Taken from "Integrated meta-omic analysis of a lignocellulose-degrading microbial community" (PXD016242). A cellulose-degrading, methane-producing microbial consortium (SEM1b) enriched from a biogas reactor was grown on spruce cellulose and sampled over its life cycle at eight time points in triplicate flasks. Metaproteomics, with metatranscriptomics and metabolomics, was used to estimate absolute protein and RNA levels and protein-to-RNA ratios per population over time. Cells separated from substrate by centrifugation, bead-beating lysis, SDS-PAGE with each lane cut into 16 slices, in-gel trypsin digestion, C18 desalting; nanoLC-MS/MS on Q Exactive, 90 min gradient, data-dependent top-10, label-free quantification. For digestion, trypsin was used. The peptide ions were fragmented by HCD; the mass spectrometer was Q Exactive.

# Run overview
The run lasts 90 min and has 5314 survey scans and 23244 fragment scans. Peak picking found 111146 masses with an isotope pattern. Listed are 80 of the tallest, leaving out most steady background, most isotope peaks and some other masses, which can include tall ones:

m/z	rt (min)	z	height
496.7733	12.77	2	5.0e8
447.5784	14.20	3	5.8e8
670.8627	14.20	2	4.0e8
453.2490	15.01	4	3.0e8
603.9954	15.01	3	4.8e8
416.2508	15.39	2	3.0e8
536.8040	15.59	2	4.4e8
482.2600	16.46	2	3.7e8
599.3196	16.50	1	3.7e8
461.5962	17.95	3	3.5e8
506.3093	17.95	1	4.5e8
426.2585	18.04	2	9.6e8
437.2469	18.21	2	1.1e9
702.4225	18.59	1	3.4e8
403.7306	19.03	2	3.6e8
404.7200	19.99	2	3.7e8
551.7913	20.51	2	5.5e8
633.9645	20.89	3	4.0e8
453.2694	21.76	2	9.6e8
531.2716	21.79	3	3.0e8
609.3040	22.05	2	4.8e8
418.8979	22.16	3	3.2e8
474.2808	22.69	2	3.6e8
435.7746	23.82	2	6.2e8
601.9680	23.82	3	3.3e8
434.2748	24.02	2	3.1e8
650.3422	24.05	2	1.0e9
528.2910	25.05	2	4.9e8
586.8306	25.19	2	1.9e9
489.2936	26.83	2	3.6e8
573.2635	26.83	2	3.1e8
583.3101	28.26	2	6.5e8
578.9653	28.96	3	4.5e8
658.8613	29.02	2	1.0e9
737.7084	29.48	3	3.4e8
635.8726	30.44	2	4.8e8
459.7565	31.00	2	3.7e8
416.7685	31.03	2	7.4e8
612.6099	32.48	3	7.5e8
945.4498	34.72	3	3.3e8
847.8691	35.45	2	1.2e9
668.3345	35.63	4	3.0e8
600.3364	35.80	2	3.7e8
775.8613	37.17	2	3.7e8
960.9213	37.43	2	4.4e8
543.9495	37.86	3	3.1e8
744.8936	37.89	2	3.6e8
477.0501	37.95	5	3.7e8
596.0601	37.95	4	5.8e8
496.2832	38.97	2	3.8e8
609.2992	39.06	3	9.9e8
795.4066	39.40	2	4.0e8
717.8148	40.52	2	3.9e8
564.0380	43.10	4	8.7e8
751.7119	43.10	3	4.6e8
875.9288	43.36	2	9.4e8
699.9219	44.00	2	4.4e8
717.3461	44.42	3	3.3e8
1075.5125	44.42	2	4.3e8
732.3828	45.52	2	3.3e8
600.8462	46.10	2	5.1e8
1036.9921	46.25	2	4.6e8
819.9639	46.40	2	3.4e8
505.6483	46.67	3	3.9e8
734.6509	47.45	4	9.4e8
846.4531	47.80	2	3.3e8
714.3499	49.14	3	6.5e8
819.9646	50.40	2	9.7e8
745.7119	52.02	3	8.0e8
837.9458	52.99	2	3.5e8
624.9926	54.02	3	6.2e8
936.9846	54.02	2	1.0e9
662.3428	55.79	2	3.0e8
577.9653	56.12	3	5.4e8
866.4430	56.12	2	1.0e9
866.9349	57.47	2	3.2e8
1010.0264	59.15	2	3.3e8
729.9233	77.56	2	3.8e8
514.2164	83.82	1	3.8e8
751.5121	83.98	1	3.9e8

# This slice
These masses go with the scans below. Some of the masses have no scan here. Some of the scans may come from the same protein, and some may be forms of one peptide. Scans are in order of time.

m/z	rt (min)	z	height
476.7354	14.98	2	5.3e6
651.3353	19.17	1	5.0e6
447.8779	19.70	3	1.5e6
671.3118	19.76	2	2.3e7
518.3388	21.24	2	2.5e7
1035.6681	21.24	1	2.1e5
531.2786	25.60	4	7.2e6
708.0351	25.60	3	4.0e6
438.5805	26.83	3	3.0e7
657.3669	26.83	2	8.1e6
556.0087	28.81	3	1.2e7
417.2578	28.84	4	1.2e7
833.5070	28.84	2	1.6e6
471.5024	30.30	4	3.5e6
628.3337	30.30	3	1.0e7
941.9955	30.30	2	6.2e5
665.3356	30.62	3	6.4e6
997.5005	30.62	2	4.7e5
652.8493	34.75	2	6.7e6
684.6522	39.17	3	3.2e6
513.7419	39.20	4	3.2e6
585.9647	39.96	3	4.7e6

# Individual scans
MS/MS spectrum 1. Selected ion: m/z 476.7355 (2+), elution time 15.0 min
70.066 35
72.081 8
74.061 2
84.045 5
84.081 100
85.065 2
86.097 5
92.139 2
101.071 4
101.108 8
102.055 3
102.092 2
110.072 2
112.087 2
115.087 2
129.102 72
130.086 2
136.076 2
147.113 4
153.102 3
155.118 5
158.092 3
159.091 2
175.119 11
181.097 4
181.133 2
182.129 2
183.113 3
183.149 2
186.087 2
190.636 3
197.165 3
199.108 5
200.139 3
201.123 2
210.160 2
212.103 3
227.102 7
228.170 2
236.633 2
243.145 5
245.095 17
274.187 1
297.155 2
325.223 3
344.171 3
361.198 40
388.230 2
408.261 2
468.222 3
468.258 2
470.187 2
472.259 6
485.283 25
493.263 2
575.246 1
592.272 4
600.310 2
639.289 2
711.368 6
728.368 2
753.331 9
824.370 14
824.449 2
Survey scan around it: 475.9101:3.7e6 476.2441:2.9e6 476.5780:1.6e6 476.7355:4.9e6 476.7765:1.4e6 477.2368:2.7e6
Best hit: KANYDWR (confidence 99%)
Protein: Biotin and thiamin synthesis associated (Cthe_0654, A3DD60, Acetivibrio thermocellus)
Fragment assignments: imm. K-NH3 84.081 | a1 101.108 | imm. R-NH3 112.087 | imm. Y 136.076 | y1-NH3 158.092 | imm. W 159.091 | y1 175.119 | b2-H2O 182.129 | b2-NH3 183.113 | b2 200.139 | b3-NH3 297.155 | y2-NH3 344.171 | y2 361.198 | p-NH3²⁺ 468.222 | b5-NH3 575.246 | b5 592.272 | y4 639.289 | y5 753.331 | y6 824.370
Probable second peptide in the scan: KVPM(+15.99)PEQDPNVR, charge 3, m/z 475.91; its peaks: b2 228.170 | y2 274.187 | b3 325.223 | y3 388.230 | b4 472.259 | y4 485.283 | y5 600.310 | y6 728.368

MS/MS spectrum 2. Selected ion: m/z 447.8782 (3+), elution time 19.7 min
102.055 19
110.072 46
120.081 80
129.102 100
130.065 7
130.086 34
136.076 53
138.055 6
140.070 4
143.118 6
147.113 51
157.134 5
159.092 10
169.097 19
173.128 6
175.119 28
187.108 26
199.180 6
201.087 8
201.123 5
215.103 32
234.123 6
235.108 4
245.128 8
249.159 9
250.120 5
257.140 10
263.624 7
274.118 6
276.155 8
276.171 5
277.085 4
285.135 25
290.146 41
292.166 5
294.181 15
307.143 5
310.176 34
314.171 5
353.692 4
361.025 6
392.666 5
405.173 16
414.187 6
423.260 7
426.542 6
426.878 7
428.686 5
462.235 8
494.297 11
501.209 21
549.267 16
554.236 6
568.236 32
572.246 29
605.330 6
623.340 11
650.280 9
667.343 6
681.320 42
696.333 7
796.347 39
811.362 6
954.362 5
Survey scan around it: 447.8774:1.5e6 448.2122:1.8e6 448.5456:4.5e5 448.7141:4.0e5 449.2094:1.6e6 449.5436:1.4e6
Best hit: HFTDAM(+15.99)EAIYK (confidence 99%)
Protein: Biotin and thiamin synthesis associated (Cthe_0654, A3DD60, Acetivibrio thermocellus)
Fragment assignments: imm. E 102.055 | imm. H 110.072 | imm. F 120.081 | y1-H2O 129.102 | y1-NH3 130.086 | imm. Y 136.076 | y1 147.113 | a2 257.140 | b2 285.135 | y2-H2O 292.166 | y2 310.176 | internal EAI 314.171 | y3 423.260 | p-CH4SO³⁺ 426.542 | p-CH4SO³⁺ isotope 426.878 | y4 494.297 | b4 501.209 | b5-H2O 554.236 | b5 572.246 | y5-H2O 605.330 | y5 623.340

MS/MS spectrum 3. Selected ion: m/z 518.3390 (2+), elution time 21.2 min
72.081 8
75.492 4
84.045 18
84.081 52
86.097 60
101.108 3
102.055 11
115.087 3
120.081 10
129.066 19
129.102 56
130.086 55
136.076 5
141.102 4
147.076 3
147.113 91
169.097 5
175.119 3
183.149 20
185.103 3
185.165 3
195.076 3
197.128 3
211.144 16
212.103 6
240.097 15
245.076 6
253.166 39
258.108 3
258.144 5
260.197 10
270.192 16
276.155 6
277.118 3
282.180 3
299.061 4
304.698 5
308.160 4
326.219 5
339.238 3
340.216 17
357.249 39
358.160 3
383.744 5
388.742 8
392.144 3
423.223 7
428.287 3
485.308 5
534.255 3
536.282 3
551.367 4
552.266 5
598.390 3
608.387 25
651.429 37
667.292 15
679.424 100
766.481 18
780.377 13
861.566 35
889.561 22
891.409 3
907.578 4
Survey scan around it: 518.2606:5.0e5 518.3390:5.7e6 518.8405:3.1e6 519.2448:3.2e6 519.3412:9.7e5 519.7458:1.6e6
Best hit: LRPALGAPLK (confidence 99%)
Protein: Biotin and thiamin synthesis associated (Cthe_0654, A3DD60, Acetivibrio thermocellus)
Fragment assignments: imm. K-NH3 84.081 | imm. L/I 86.097 | imm. K 101.108 | internal GA 129.066 | y1-H2O 129.102 | y1-NH3 130.086 | internal PA-CO 141.102 | y1 147.113 | internal PA 169.097 | internal PL-CO 183.149 | internal PL 211.144 | b2-NH3 253.166 | y2 260.197 | b2 270.192 | internal PAL 282.180 | b6²⁺ 304.698 | y3-H2O 339.238 | b7²⁺ 340.216 | y3 357.249 | y8²⁺ 383.744 | b8²⁺ 388.742 | y4 428.287 | y5 485.308 | b5 551.367 | y6 598.390 | b6 608.387 | a7 651.429 | b7 679.424 | y8 766.481 | a9 861.566 | b9 889.561

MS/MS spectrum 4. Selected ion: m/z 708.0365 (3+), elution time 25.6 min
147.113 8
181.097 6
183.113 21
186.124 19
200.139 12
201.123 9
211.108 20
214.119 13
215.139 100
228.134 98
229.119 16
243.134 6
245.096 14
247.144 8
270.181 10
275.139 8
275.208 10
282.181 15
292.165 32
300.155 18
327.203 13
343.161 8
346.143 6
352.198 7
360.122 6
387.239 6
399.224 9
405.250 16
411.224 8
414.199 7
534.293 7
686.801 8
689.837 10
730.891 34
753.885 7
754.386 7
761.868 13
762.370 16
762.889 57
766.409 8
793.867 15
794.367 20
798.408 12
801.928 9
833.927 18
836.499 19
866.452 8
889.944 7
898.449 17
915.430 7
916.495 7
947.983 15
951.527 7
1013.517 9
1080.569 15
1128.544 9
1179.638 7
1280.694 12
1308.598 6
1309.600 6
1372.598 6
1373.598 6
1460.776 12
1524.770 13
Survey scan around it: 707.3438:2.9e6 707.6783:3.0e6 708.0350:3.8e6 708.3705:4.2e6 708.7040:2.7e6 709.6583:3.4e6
Best hit: INVEAAPM(+15.99)TVEDYRELKK (confidence 99%)
Protein: Biotin and thiamin synthesis associated (Cthe_0654, A3DD60, Acetivibrio thermocellus)
Fragment assignments: y1 147.113 | internal TV-H2O 183.113 | internal NV-CO 186.124 | a2 200.139 | internal TV 201.123 | b2-NH3 211.108 | internal NV 214.119 | b2 228.134 | internal VE 229.119 | internal EL 243.134 | internal PM(+15.99) 245.096 | y2 275.208 | internal VEA 300.155 | b3 327.203 | internal NVE 343.161 | internal PM(+15.99)T 346.143 | internal NVEA 414.199 | y12-CH4SO²⁺ 730.891 | y12-H2O²⁺ 753.885 | y12-H2O²⁺ isotope 754.386 | y12²⁺ 762.889 | y13-CH4SO²⁺ 766.409 | y13²⁺ 798.408 | y14-CH4SO²⁺ 801.928 | y14²⁺ 833.927 | y6 836.499 | y15-CH4SO²⁺ 866.452 | y15²⁺ 898.449 | y16²⁺ 947.983 | y7 951.527 | y8 1080.569 | y9 1179.638 | y10 1280.694 | y12-CH4SO 1460.776 | y12 1524.770
Probable second peptide in the scan: YKIEPDM(+15.99)VDYENRVHPV, charge 3, m/z 707.34; its peaks: y2 215.139 | b2 292.165 | y3 352.198 | b3 405.250 | b4 534.293 | y8 1013.517 | y9 1128.544

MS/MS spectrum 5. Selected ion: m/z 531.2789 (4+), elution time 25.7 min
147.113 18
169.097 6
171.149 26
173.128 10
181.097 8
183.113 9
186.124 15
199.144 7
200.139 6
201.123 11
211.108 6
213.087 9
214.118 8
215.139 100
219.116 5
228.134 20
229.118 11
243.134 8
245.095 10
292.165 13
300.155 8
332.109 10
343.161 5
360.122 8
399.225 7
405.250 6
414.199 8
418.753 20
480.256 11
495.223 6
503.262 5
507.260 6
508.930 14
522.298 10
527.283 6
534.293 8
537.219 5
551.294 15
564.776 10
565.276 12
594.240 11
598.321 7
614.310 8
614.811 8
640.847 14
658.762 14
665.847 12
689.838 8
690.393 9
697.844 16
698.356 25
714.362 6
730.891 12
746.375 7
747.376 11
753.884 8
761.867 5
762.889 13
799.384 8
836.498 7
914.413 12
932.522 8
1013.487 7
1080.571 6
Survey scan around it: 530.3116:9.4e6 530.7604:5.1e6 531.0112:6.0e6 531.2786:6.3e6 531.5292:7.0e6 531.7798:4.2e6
Same neutral mass as scan 4, at another charge and at about the same time. Recurring here: scan 4's b2, y1, y6, y8 and y12²⁺.
Best hit: INVEAAPM(+15.99)TVEDYRELKK (confidence 90%)
Protein: Biotin and thiamin synthesis associated (Cthe_0654, A3DD60, Acetivibrio thermocellus)
Fragment assignments: y1 147.113 | a2 200.139 | b2-NH3 211.108 | b2 228.134 | internal VEA 300.155 | internal NVE 343.161 | internal NVEA 414.199 | y6²⁺ 418.753 | y12³⁺ 508.930 | b5 527.283 | b6 598.321 | y10²⁺ 640.847 | y11²⁺ 714.362 | y12-CH4SO²⁺ 730.891 | y12-H2O²⁺ 753.884 | y12²⁺ 762.889 | y6 836.498 | y8 1080.571

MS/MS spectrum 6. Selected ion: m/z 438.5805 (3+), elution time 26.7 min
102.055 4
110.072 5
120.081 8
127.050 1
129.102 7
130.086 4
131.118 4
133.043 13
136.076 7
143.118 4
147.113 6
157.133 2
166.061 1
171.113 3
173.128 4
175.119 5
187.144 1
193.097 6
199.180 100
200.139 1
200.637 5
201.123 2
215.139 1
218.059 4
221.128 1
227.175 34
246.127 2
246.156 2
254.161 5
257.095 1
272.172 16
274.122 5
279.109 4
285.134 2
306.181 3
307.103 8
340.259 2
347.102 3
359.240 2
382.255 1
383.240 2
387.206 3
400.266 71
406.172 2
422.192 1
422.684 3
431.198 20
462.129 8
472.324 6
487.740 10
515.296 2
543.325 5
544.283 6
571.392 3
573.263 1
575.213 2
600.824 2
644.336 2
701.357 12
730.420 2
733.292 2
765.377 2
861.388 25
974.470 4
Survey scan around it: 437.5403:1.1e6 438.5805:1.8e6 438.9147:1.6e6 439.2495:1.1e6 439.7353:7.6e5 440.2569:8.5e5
Best hit: LLLIC(+57.02)GEDPRK (confidence 99%)
Protein: Biotin and thiamin synthesis associated (Cthe_0654, A3DD60, Acetivibrio thermocellus)
Fragment assignments: imm. E 102.055 | y1-H2O 129.102 | y1-NH3 130.086 | imm. C(cam) 133.043 | y1 147.113 | a2 199.180 | y3²⁺ 200.637 | internal C(+57.02)G 218.059 | b2 227.175 | internal IC(+57.02)-CO 246.127 | internal PR 254.161 | internal IC(+57.02) 274.122 | b3 340.259 | internal C(+57.02)GE 347.102 | y3-H2O 382.255 | y3-NH3 383.240 | internal LIC(+57.02) 387.206 | y3 400.266 | y7-H2O²⁺ 422.192 | y7-NH3²⁺ 422.684 | y7²⁺ 431.198 | internal C(+57.02)GED 462.129 | y8²⁺ 487.740 | y4 515.296 | y9²⁺ 544.283 | y10²⁺ 600.824 | y5 644.336 | y6 701.357 | y7 861.388 | y8 974.470

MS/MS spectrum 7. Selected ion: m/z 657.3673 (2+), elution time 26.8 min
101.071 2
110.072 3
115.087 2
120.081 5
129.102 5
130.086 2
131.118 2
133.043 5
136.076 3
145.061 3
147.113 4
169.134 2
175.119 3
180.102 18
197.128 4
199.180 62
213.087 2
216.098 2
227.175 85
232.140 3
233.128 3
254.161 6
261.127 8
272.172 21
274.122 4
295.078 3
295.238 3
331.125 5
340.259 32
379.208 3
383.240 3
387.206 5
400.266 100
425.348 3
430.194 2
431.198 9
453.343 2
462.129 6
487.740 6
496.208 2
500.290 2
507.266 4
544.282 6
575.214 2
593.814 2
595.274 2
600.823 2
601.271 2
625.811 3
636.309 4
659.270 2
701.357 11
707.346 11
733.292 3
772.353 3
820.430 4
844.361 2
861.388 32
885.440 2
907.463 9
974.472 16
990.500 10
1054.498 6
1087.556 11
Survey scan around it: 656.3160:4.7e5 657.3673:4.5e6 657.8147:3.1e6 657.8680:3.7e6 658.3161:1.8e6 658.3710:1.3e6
Same neutral mass as scan 6, in a different charge state and at about the same time. The peaks in common include scan 6's y3, y6, y7, y7²⁺, y8, y8²⁺, y9²⁺ and y10²⁺.
Best hit: LLLIC(+57.02)GEDPRK (confidence 99%)
Protein: Biotin and thiamin synthesis associated (Cthe_0654, A3DD60, Acetivibrio thermocellus)
Fragment assignments: y1-H2O 129.102 | y1-NH3 130.086 | imm. C(cam) 133.043 | y1 147.113 | a2 199.180 | internal DP 213.087 | b2 227.175 | internal PR 254.161 | internal IC(+57.02) 274.122 | b3 340.259 | y3-NH3 383.240 | internal LIC(+57.02) 387.206 | y3 400.266 | a4 425.348 | y7²⁺ 431.198 | b4 453.343 | internal C(+57.02)GED 462.129 | y8²⁺ 487.740 | internal LLIC(+57.02) 500.290 | y9²⁺ 544.282 | y10²⁺ 600.823 | y6 701.357 | y7-NH3 844.361 | y7 861.388 | y8 974.472 | y9 1087.556
Probable second peptide in the scan: SGADVIIYSM(+15.99)DK, charge 2, m/z 657.82; its peaks: b2 145.061 | b3 216.098 | b4 331.125 | b5 430.194 | y4 496.208 | y5 659.270 | y6 772.353 | y7 885.440

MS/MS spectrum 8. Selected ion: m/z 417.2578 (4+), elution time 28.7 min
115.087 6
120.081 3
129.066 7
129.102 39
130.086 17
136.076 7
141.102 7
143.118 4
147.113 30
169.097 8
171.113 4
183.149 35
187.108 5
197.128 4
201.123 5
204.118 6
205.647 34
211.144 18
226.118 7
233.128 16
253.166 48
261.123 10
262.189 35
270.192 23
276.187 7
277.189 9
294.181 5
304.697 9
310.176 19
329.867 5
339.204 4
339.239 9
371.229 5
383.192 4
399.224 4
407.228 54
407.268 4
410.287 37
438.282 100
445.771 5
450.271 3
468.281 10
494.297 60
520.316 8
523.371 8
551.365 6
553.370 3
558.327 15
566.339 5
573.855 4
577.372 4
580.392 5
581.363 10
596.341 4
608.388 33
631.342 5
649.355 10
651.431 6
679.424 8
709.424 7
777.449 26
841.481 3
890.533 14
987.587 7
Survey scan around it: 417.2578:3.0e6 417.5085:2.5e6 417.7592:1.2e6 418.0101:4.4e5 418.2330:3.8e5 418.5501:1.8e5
Against scan 3, this peptide measures about 630.34 Da heavier. The peaks in common include that scan's b2, b5, b6, b6²⁺, b7 and y1. Moved by the same mass: scan 3's y2 to 890.533 (y7 here), y3 to 987.587 (y8 here).
Best hit: LRPALGAPLKEIPYK (confidence 99%)
Protein: Biotin and thiamin synthesis associated (Cthe_0654, A3DD60, Acetivibrio thermocellus)
Fragment assignments: internal GA 129.066 | y1-H2O 129.102 | y1-NH3 130.086 | imm. Y 136.076 | internal PA-CO 141.102 | internal LG-CO 143.118 | y1 147.113 | internal PA 169.097 | internal LG 171.113 | internal PL-CO 183.149 | y3²⁺ 204.118 | internal PL 211.144 | internal GAP 226.118 | internal PY-CO 233.128 | b2-NH3 253.166 | internal PY 261.123 | b2 270.192 | b5²⁺ 276.187 | b6²⁺ 304.697 | y2 310.176 | y8³⁺ 329.867 | internal PALG 339.204 | internal PLK 339.239 | internal LKE 371.229 | y3 407.228 | a4 410.287 | b4 438.282 | y7²⁺ 445.771 | internal PLKE 468.281 | y8²⁺ 494.297 | y4 520.316 | a5 523.371 | b5 551.365 | y10²⁺ 558.327 | b11²⁺ 573.855 | a6 580.392 | internal PLKEI 581.363 | b6 608.388 | y5-H2O 631.342 | y5 649.355 | a7 651.431 | b7 679.424 | y6 777.449 | y7 890.533 | y8 987.587

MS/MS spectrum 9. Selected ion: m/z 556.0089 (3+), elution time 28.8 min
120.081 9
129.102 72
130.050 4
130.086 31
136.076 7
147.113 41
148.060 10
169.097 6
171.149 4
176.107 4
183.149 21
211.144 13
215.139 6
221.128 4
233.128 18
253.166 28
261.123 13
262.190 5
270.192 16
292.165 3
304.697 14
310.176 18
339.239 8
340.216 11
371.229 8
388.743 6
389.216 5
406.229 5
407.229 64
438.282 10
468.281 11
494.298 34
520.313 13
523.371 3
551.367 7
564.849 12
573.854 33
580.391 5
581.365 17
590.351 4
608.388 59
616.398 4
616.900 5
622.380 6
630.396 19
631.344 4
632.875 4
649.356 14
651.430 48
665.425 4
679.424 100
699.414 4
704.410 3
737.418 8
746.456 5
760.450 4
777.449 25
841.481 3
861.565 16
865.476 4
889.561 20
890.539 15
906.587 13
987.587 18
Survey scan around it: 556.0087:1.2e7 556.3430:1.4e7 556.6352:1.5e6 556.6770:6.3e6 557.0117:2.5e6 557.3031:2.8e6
The same neutral mass as scan 8, at another charge and at about the same time. The peaks in common include that scan's y2, y3, y4, y5, y6, y7, y8 and y8²⁺.
Best hit: LRPALGAPLKEIPYK (confidence 99%)
Protein: Biotin and thiamin synthesis associated (Cthe_0654, A3DD60, Acetivibrio thermocellus)
Fragment assignments: y1-H2O 129.102 | y1-NH3 130.086 | imm. Y 136.076 | y1 147.113 | internal PA 169.097 | internal PL-CO 183.149 | internal PL 211.144 | internal PY-CO 233.128 | b2-NH3 253.166 | internal PY 261.123 | b2 270.192 | y2-H2O 292.165 | b6²⁺ 304.697 | y2 310.176 | internal PLK 339.239 | b7²⁺ 340.216 | internal LKE 371.229 | b8²⁺ 388.743 | y3-H2O 389.216 | y3 407.229 | b4 438.282 | internal PLKE 468.281 | y8²⁺ 494.298 | y4 520.313 | a5 523.371 | b5 551.367 | b11-H2O²⁺ 564.849 | b11²⁺ 573.854 | a6 580.391 | internal PLKEI 581.365 | b6 608.388 | b12²⁺ 630.396 | y5-H2O 631.344 | y5 649.356 | a7 651.430 | b7 679.424 | b14²⁺ 760.450 | y6 777.449 | a9 861.565 | b9 889.561 | y7 890.539 | y8 987.587

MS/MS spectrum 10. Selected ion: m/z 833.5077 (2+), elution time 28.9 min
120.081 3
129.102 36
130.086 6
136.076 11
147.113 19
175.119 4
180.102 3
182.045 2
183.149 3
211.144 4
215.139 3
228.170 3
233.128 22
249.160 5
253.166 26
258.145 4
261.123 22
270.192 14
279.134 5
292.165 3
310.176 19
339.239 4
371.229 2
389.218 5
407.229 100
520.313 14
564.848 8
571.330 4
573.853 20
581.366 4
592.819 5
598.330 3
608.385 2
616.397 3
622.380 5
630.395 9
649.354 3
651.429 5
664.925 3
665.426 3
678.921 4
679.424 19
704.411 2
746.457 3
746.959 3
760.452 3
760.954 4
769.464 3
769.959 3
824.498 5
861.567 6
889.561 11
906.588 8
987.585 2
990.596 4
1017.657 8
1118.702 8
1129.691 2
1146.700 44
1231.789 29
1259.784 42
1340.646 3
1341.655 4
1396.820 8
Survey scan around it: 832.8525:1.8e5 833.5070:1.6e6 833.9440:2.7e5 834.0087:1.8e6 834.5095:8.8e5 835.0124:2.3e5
The same neutral mass as scan 8, at another charge and at about the same time. Recurring here: scan 8's b7, b11²⁺, y1, y2, y3, y4, y5 and y8.
Best hit: LRPALGAPLKEIPYK (confidence 99%)
Protein: Biotin and thiamin synthesis associated (Cthe_0654, A3DD60, Acetivibrio thermocellus)
Fragment assignments: y1-H2O 129.102 | y1-NH3 130.086 | imm. Y 136.076 | y1 147.113 | internal PL-CO 183.149 | internal PL 211.144 | internal PY-CO 233.128 | b2-NH3 253.166 | internal KE 258.145 | internal PY 261.123 | b2 270.192 | y2-H2O 292.165 | y2 310.176 | internal PLK 339.239 | internal LKE 371.229 | y3-H2O 389.218 | y3 407.229 | y4 520.313 | b11-H2O²⁺ 564.848 | b11²⁺ 573.853 | internal PLKEI 581.366 | b6 608.385 | b12²⁺ 630.395 | y5 649.354 | a7 651.429 | b13²⁺ 678.921 | b7 679.424 | b14²⁺ 760.452 | b14²⁺ isotope 760.954 | p-H2O²⁺ 824.498 | a9 861.567 | b9 889.561 | y8 987.585 | b10 1017.657 | a11 1118.702 | b11 1146.700 | a12 1231.789 | b12 1259.784 | y13 1396.820

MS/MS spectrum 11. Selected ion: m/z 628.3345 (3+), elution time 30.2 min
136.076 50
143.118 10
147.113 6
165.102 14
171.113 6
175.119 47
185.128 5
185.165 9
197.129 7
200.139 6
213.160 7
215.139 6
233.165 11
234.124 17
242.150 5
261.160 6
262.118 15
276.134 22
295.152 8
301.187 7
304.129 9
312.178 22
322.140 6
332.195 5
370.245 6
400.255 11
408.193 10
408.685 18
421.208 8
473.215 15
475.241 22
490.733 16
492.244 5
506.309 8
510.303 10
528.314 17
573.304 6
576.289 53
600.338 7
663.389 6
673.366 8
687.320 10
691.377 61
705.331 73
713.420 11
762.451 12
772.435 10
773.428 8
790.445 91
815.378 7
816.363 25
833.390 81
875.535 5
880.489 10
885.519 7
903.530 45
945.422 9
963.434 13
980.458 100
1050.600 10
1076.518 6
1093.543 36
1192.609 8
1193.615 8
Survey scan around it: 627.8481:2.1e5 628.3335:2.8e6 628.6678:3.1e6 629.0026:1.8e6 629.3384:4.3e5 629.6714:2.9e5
Best hit: KAGIGTYVIFQETYHR (confidence 99%)
Protein: Biotin and thiamin synthesis associated (Cthe_0654, A3DD60, Acetivibrio thermocellus)
Fragment assignments: imm. Y 136.076 | internal GI-CO 143.118 | internal GI 171.113 | y1 175.119 | internal VI-CO 185.165 | b2 200.139 | internal VI 213.160 | internal IF-CO 233.165 | internal AGI 242.150 | internal IF 261.160 | internal FQ 276.134 | y2-NH3 295.152 | internal GTY-H2O 304.129 | y2 312.178 | internal GTY 322.140 | b4 370.245 | y6-H2O²⁺ 408.193 | y6-NH3²⁺ 408.685 | internal GTYV 421.208 | y3 475.241 | y7²⁺ 490.733 | b6-H2O 510.303 | b6 528.314 | y4 576.289 | b7-H2O 673.366 | y5-H2O 687.320 | b7 691.377 | y5 705.331 | a8 762.451 | b8-H2O 772.435 | b8 790.445 | y6-H2O 815.378 | y6-NH3 816.363 | y6 833.390 | a9 875.535 | b9-H2O 885.519 | b9 903.530 | y7-NH3 963.434 | y7 980.458 | b10 1050.600 | y8-NH3 1076.518 | y8 1093.543 | y9 1192.609 | y9 isotope 1193.615

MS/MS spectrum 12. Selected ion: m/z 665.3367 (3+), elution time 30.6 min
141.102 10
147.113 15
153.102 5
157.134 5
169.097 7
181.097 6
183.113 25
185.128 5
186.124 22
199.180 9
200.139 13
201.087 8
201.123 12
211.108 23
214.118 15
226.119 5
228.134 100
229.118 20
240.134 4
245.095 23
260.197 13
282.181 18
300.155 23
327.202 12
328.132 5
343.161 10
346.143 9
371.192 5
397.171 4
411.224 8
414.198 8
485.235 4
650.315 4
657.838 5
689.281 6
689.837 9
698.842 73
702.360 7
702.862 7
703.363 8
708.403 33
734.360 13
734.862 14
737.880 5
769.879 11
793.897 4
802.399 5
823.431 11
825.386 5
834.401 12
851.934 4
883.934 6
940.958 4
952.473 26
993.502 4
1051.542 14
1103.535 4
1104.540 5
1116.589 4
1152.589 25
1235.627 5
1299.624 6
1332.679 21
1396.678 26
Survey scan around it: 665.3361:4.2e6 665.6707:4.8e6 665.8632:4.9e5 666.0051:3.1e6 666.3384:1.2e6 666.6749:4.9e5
Against scan 5, this peptide measures about 128.10 Da lighter. Recurring here: that scan's b2 and y1. Moved by the same mass, divided by the ion's charge: scan 5's y6 to 708.403 (y5 here), y8 to 952.473 (y7 here), y11²⁺ to 650.315 (y10²⁺ here), y12²⁺ to 698.842 (y11²⁺ here).
Best hit: INVEAAPM(+15.99)TVEDYRELK (confidence 99%)
Protein: Biotin and thiamin synthesis associated (Cthe_0654, A3DD60, Acetivibrio thermocellus)
Fragment assignments: internal AP-CO 141.102 | y1 147.113 | internal AP 169.097 | internal TV-H2O 183.113 | internal NV-CO 186.124 | a2 200.139 | internal EA 201.087 | internal TV 201.123 | b2-NH3 211.108 | internal NV 214.118 | b2 228.134 | internal VE 229.118 | internal AAP 240.134 | internal PM(+15.99) 245.095 | y2 260.197 | internal VEA 300.155 | b3 327.202 | internal PM(+15.99)T-H2O 328.132 | internal NVE 343.161 | internal PM(+15.99)T 346.143 | internal VEAA 371.192 | internal NVEA 414.198 | y10²⁺ 650.315 | internal PM(+15.99)TVED 689.281 | y11-H2O²⁺ 689.837 | y11²⁺ 698.842 | y12-CH4SO²⁺ 702.360 | y12-CH4SO²⁺ isotope 702.862 | y12-CH4SO²⁺ 2nd isotope 703.363 | y5 708.403 | y12²⁺ 734.360 | y12²⁺ isotope 734.862 | y13-CH4SO²⁺ 737.880 | y13²⁺ 769.879 | y14-CH4SO²⁺ 802.399 | y6 823.431 | b8-NH3 825.386 | y14²⁺ 834.401 | y15-CH4SO²⁺ 851.934 | y15²⁺ 883.934 | y16²⁺ 940.958 | y7 952.473 | y8 1051.542 | y9 1152.589 | y10-CH4SO 1235.627 | y10 1299.624 | y11-CH4SO 1332.679 | y11 1396.678

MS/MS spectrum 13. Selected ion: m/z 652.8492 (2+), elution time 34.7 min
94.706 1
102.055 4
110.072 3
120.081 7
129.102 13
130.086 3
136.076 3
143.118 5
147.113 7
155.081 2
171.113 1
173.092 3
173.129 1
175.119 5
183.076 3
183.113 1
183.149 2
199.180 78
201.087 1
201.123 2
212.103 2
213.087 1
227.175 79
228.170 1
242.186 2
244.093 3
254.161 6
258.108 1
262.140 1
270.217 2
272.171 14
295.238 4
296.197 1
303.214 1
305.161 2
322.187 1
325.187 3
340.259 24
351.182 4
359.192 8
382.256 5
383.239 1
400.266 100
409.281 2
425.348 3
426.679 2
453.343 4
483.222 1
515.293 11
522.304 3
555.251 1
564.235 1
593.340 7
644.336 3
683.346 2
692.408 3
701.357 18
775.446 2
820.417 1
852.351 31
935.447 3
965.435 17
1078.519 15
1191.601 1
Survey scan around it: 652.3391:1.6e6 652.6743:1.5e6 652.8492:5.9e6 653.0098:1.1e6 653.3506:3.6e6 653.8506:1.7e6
Compared with scan 6, the neutral mass is about 9.04 Da lighter. The peaks in common include that scan's b2, b3, y1, y3, y4, y5 and y6. Moved by the same mass, divided by the ion's charge: that scan's y7 to 852.351, y7²⁺ to 426.679, y8 to 965.435, y8²⁺ to 483.222.
Best hit: LLLIC(+47.98)GEDPRK (confidence 90%)
Protein: Biotin and thiamin synthesis associated (Cthe_0654, A3DD60, Acetivibrio thermocellus)
Fragment assignments: imm. E 102.055 | y1-H2O 129.102 | y1-NH3 130.086 | y1 147.113 | a2 199.180 | internal DP 213.087 | b2 227.175 | internal PR 254.161 | y2 303.214 | b3 340.259 | y6²⁺ 351.182 | y3-H2O 382.256 | y3-NH3 383.239 | y3 400.266 | a4 425.348 | y7²⁺ 426.679 | b4 453.343 | y8²⁺ 483.222 | y4 515.293 | y5 644.336 | y6-H2O 683.346 | y6 701.357 | y7 852.351 | y8 965.435 | y9 1078.519 | y10 1191.601

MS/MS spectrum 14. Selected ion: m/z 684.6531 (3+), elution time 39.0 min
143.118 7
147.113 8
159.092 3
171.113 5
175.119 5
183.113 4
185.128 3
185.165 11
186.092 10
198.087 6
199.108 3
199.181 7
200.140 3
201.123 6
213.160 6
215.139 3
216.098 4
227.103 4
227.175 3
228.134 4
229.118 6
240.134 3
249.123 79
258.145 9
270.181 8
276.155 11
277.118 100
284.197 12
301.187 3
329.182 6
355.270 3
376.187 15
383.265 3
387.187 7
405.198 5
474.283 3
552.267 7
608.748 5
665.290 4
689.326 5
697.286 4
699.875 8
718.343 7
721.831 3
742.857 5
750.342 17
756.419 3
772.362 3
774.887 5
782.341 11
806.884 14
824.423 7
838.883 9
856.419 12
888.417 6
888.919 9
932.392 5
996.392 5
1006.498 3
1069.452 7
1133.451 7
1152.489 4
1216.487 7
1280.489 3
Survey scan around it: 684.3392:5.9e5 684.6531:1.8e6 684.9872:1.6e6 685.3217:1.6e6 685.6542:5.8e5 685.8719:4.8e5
Best hit: FEVLGLLM(+15.99)HC(+57.02)M(+15.99)HFEEK (confidence 99%)
Protein: Biotin and thiamin synthesis associated (Cthe_0654, A3DD60, Acetivibrio thermocellus)
Fragment assignments: internal LG-CO 143.118 | y1 147.113 | internal LG 171.113 | internal VL-CO 185.165 | internal LL-CO 199.181 | internal EV-CO 201.123 | internal VL 213.160 | internal LL 227.175 | internal EV 229.118 | a2 249.123 | y2-H2O 258.145 | internal VLG 270.181 | y2 276.155 | b2 277.118 | internal LGL 284.197 | b3 376.187 | internal VLGL 383.265 | y3-H2O 387.187 | y3 405.198 | y4 552.267 | y10-CH4SO²⁺ 665.290 | y5 689.326 | y10²⁺ 697.286 | y12-CH4SO²⁺ 750.342 | y6-CH4SO 772.362 | y12²⁺ 782.341 | y13-CH4SO²⁺ 806.884 | y13²⁺ 838.883 | y14-CH4SO²⁺ 856.419 | y14²⁺ 888.417 | y14²⁺ isotope 888.919 | y7-CH4SO 932.392 | y7 996.392 | y8-CH4SO 1069.452 | y8 1133.451 | y9-CH4SO 1216.487 | y9 1280.489

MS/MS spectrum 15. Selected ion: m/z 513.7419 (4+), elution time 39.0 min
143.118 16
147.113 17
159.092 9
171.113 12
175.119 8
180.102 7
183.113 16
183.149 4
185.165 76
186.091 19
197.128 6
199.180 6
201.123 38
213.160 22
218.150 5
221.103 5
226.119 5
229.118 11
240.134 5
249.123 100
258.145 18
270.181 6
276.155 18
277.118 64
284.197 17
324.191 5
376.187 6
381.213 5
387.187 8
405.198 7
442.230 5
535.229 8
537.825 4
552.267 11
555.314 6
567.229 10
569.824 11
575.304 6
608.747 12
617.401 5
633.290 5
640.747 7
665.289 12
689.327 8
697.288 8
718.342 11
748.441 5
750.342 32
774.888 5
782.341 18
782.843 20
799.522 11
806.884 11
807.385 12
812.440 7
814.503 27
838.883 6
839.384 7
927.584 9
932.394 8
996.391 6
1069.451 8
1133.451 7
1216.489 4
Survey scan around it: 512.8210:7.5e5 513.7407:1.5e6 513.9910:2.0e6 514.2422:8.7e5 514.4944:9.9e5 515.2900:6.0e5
Same neutral mass as scan 14, at another charge and at about the same time. The peaks in common include scan 14's y3, y4, y5, y7, y8, y10²⁺, y12²⁺ and y13²⁺.
Best hit: FEVLGLLM(+15.99)HC(+57.02)M(+15.99)HFEEK (confidence 99%)
Protein: Biotin and thiamin synthesis associated (Cthe_0654, A3DD60, Acetivibrio thermocellus)
Fragment assignments: y1 147.113 | a2 249.123 | y2-H2O 258.145 | internal VLG 270.181 | y2 276.155 | b2 277.118 | internal LGL 284.197 | b3 376.187 | y3-H2O 387.187 | y3 405.198 | y8-CH4SO²⁺ 535.229 | y4 552.267 | y8²⁺ 567.229 | y9-CH4SO²⁺ 608.747 | y9²⁺ 640.747 | y10-CH4SO²⁺ 665.289 | y5 689.327 | y10²⁺ 697.288 | y12-CH4SO²⁺ 750.342 | y12²⁺ 782.341 | y12²⁺ isotope 782.843 | y13-CH4SO²⁺ 806.884 | y13-CH4SO²⁺ isotope 807.385 | y13²⁺ 838.883 | y13²⁺ isotope 839.384 | y7-CH4SO 932.394 | y7 996.391 | y8-CH4SO 1069.451 | y8 1133.451 | y9-CH4SO 1216.489

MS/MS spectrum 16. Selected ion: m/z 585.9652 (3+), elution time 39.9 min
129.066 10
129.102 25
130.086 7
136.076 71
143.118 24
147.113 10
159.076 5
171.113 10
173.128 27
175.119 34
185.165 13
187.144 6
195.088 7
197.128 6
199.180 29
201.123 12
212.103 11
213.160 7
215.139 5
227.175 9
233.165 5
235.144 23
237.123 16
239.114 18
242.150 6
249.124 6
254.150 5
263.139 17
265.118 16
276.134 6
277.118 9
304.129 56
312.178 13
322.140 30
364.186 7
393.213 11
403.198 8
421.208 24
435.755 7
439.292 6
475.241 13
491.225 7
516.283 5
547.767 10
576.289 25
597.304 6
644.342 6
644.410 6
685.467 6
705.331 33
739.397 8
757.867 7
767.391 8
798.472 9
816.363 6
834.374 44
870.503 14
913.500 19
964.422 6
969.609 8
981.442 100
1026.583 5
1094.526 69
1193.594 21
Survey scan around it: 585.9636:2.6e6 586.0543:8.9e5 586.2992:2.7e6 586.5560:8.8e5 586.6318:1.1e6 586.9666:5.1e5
Relative to scan 11, this peptide measures about 127.11 Da lighter. Shared peaks include scan 11's y1, y2, y3, y4 and y5.
Best hit: AGIGTYVIFQ(+0.98)ETYHR (confidence 99%)
Protein: Biotin and thiamin synthesis associated (Cthe_0654, A3DD60, Acetivibrio thermocellus)
Fragment assignments: b2 129.066 | imm. Y 136.076 | internal GI-CO 143.118 | internal GT 159.076 | internal GI 171.113 | y1 175.119 | internal VI-CO 185.165 | internal VI 213.160 | internal YV-CO 235.144 | internal TY-CO 237.123 | b3 242.150 | internal FQ(+0.98)-CO 249.124 | internal YV 263.139 | internal TY 265.118 | internal FQ(+0.98) 277.118 | internal GTY-H2O 304.129 | y2 312.178 | internal GTY 322.140 | internal TYV 364.186 | internal GTYV 421.208 | y3 475.241 | y7²⁺ 491.225 | y8²⁺ 547.767 | y4 576.289 | y9²⁺ 597.304 | b7-H2O 644.342 | y5 705.331 | y12²⁺ 757.867 | y6-H2O 816.363 | y6 834.374 | y7-NH3 964.422 | y7 981.442 | y8 1094.526 | y9 1193.594

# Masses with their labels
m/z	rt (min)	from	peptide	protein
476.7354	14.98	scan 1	KANYDWR	Biotin and thiamin synthesis associated (A3DD60)
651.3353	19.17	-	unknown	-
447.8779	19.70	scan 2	HFTDAM(+15.99)EAIYK	Biotin and thiamin synthesis associated (A3DD60)
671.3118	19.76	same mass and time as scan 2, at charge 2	HFTDAM(+15.99)EAIYK	Biotin and thiamin synthesis associated (A3DD60)
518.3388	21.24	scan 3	LRPALGAPLK	Biotin and thiamin synthesis associated (A3DD60)
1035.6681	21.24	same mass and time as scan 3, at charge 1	LRPALGAPLK	Biotin and thiamin synthesis associated (A3DD60)
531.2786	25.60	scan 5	INVEAAPM(+15.99)TVEDYRELKK	Biotin and thiamin synthesis associated (A3DD60)
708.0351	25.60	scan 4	INVEAAPM(+15.99)TVEDYRELKK	Biotin and thiamin synthesis associated (A3DD60)
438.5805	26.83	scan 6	LLLIC(+57.02)GEDPRK	Biotin and thiamin synthesis associated (A3DD60)
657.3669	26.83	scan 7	LLLIC(+57.02)GEDPRK	Biotin and thiamin synthesis associated (A3DD60)
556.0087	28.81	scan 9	LRPALGAPLKEIPYK	Biotin and thiamin synthesis associated (A3DD60)
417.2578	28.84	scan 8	LRPALGAPLKEIPYK	Biotin and thiamin synthesis associated (A3DD60)
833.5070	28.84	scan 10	LRPALGAPLKEIPYK	Biotin and thiamin synthesis associated (A3DD60)
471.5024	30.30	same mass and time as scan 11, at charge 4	KAGIGTYVIFQETYHR	Biotin and thiamin synthesis associated (A3DD60)
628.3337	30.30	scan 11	KAGIGTYVIFQETYHR	Biotin and thiamin synthesis associated (A3DD60)
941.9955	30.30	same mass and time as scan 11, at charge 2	KAGIGTYVIFQETYHR	Biotin and thiamin synthesis associated (A3DD60)
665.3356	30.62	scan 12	INVEAAPM(+15.99)TVEDYRELK	Biotin and thiamin synthesis associated (A3DD60)
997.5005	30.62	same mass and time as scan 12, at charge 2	INVEAAPM(+15.99)TVEDYRELK	Biotin and thiamin synthesis associated (A3DD60)
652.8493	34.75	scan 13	LLLIC(+47.98)GEDPRK	Biotin and thiamin synthesis associated (A3DD60)
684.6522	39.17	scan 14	FEVLGLLM(+15.99)HC(+57.02)M(+15.99)HFEEK	Biotin and thiamin synthesis associated (A3DD60)
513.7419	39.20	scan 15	FEVLGLLM(+15.99)HC(+57.02)M(+15.99)HFEEK	Biotin and thiamin synthesis associated (A3DD60)
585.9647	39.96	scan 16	AGIGTYVIFQ(+0.98)ETYHR	Biotin and thiamin synthesis associated (A3DD60)

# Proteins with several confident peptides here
- Scans 1, 2, 3, 4, 5, 6, 7, 8, 9, 10, 11, 12, 13, 14, 15 and 16: 10 peptides of Biotin and thiamin synthesis associated (Cthe_0654, A3DD60, Acetivibrio thermocellus). These scans cover residues 130-140, 145-155, 162-194, 206-212, 240-255 and 268-282 of its 458 residues.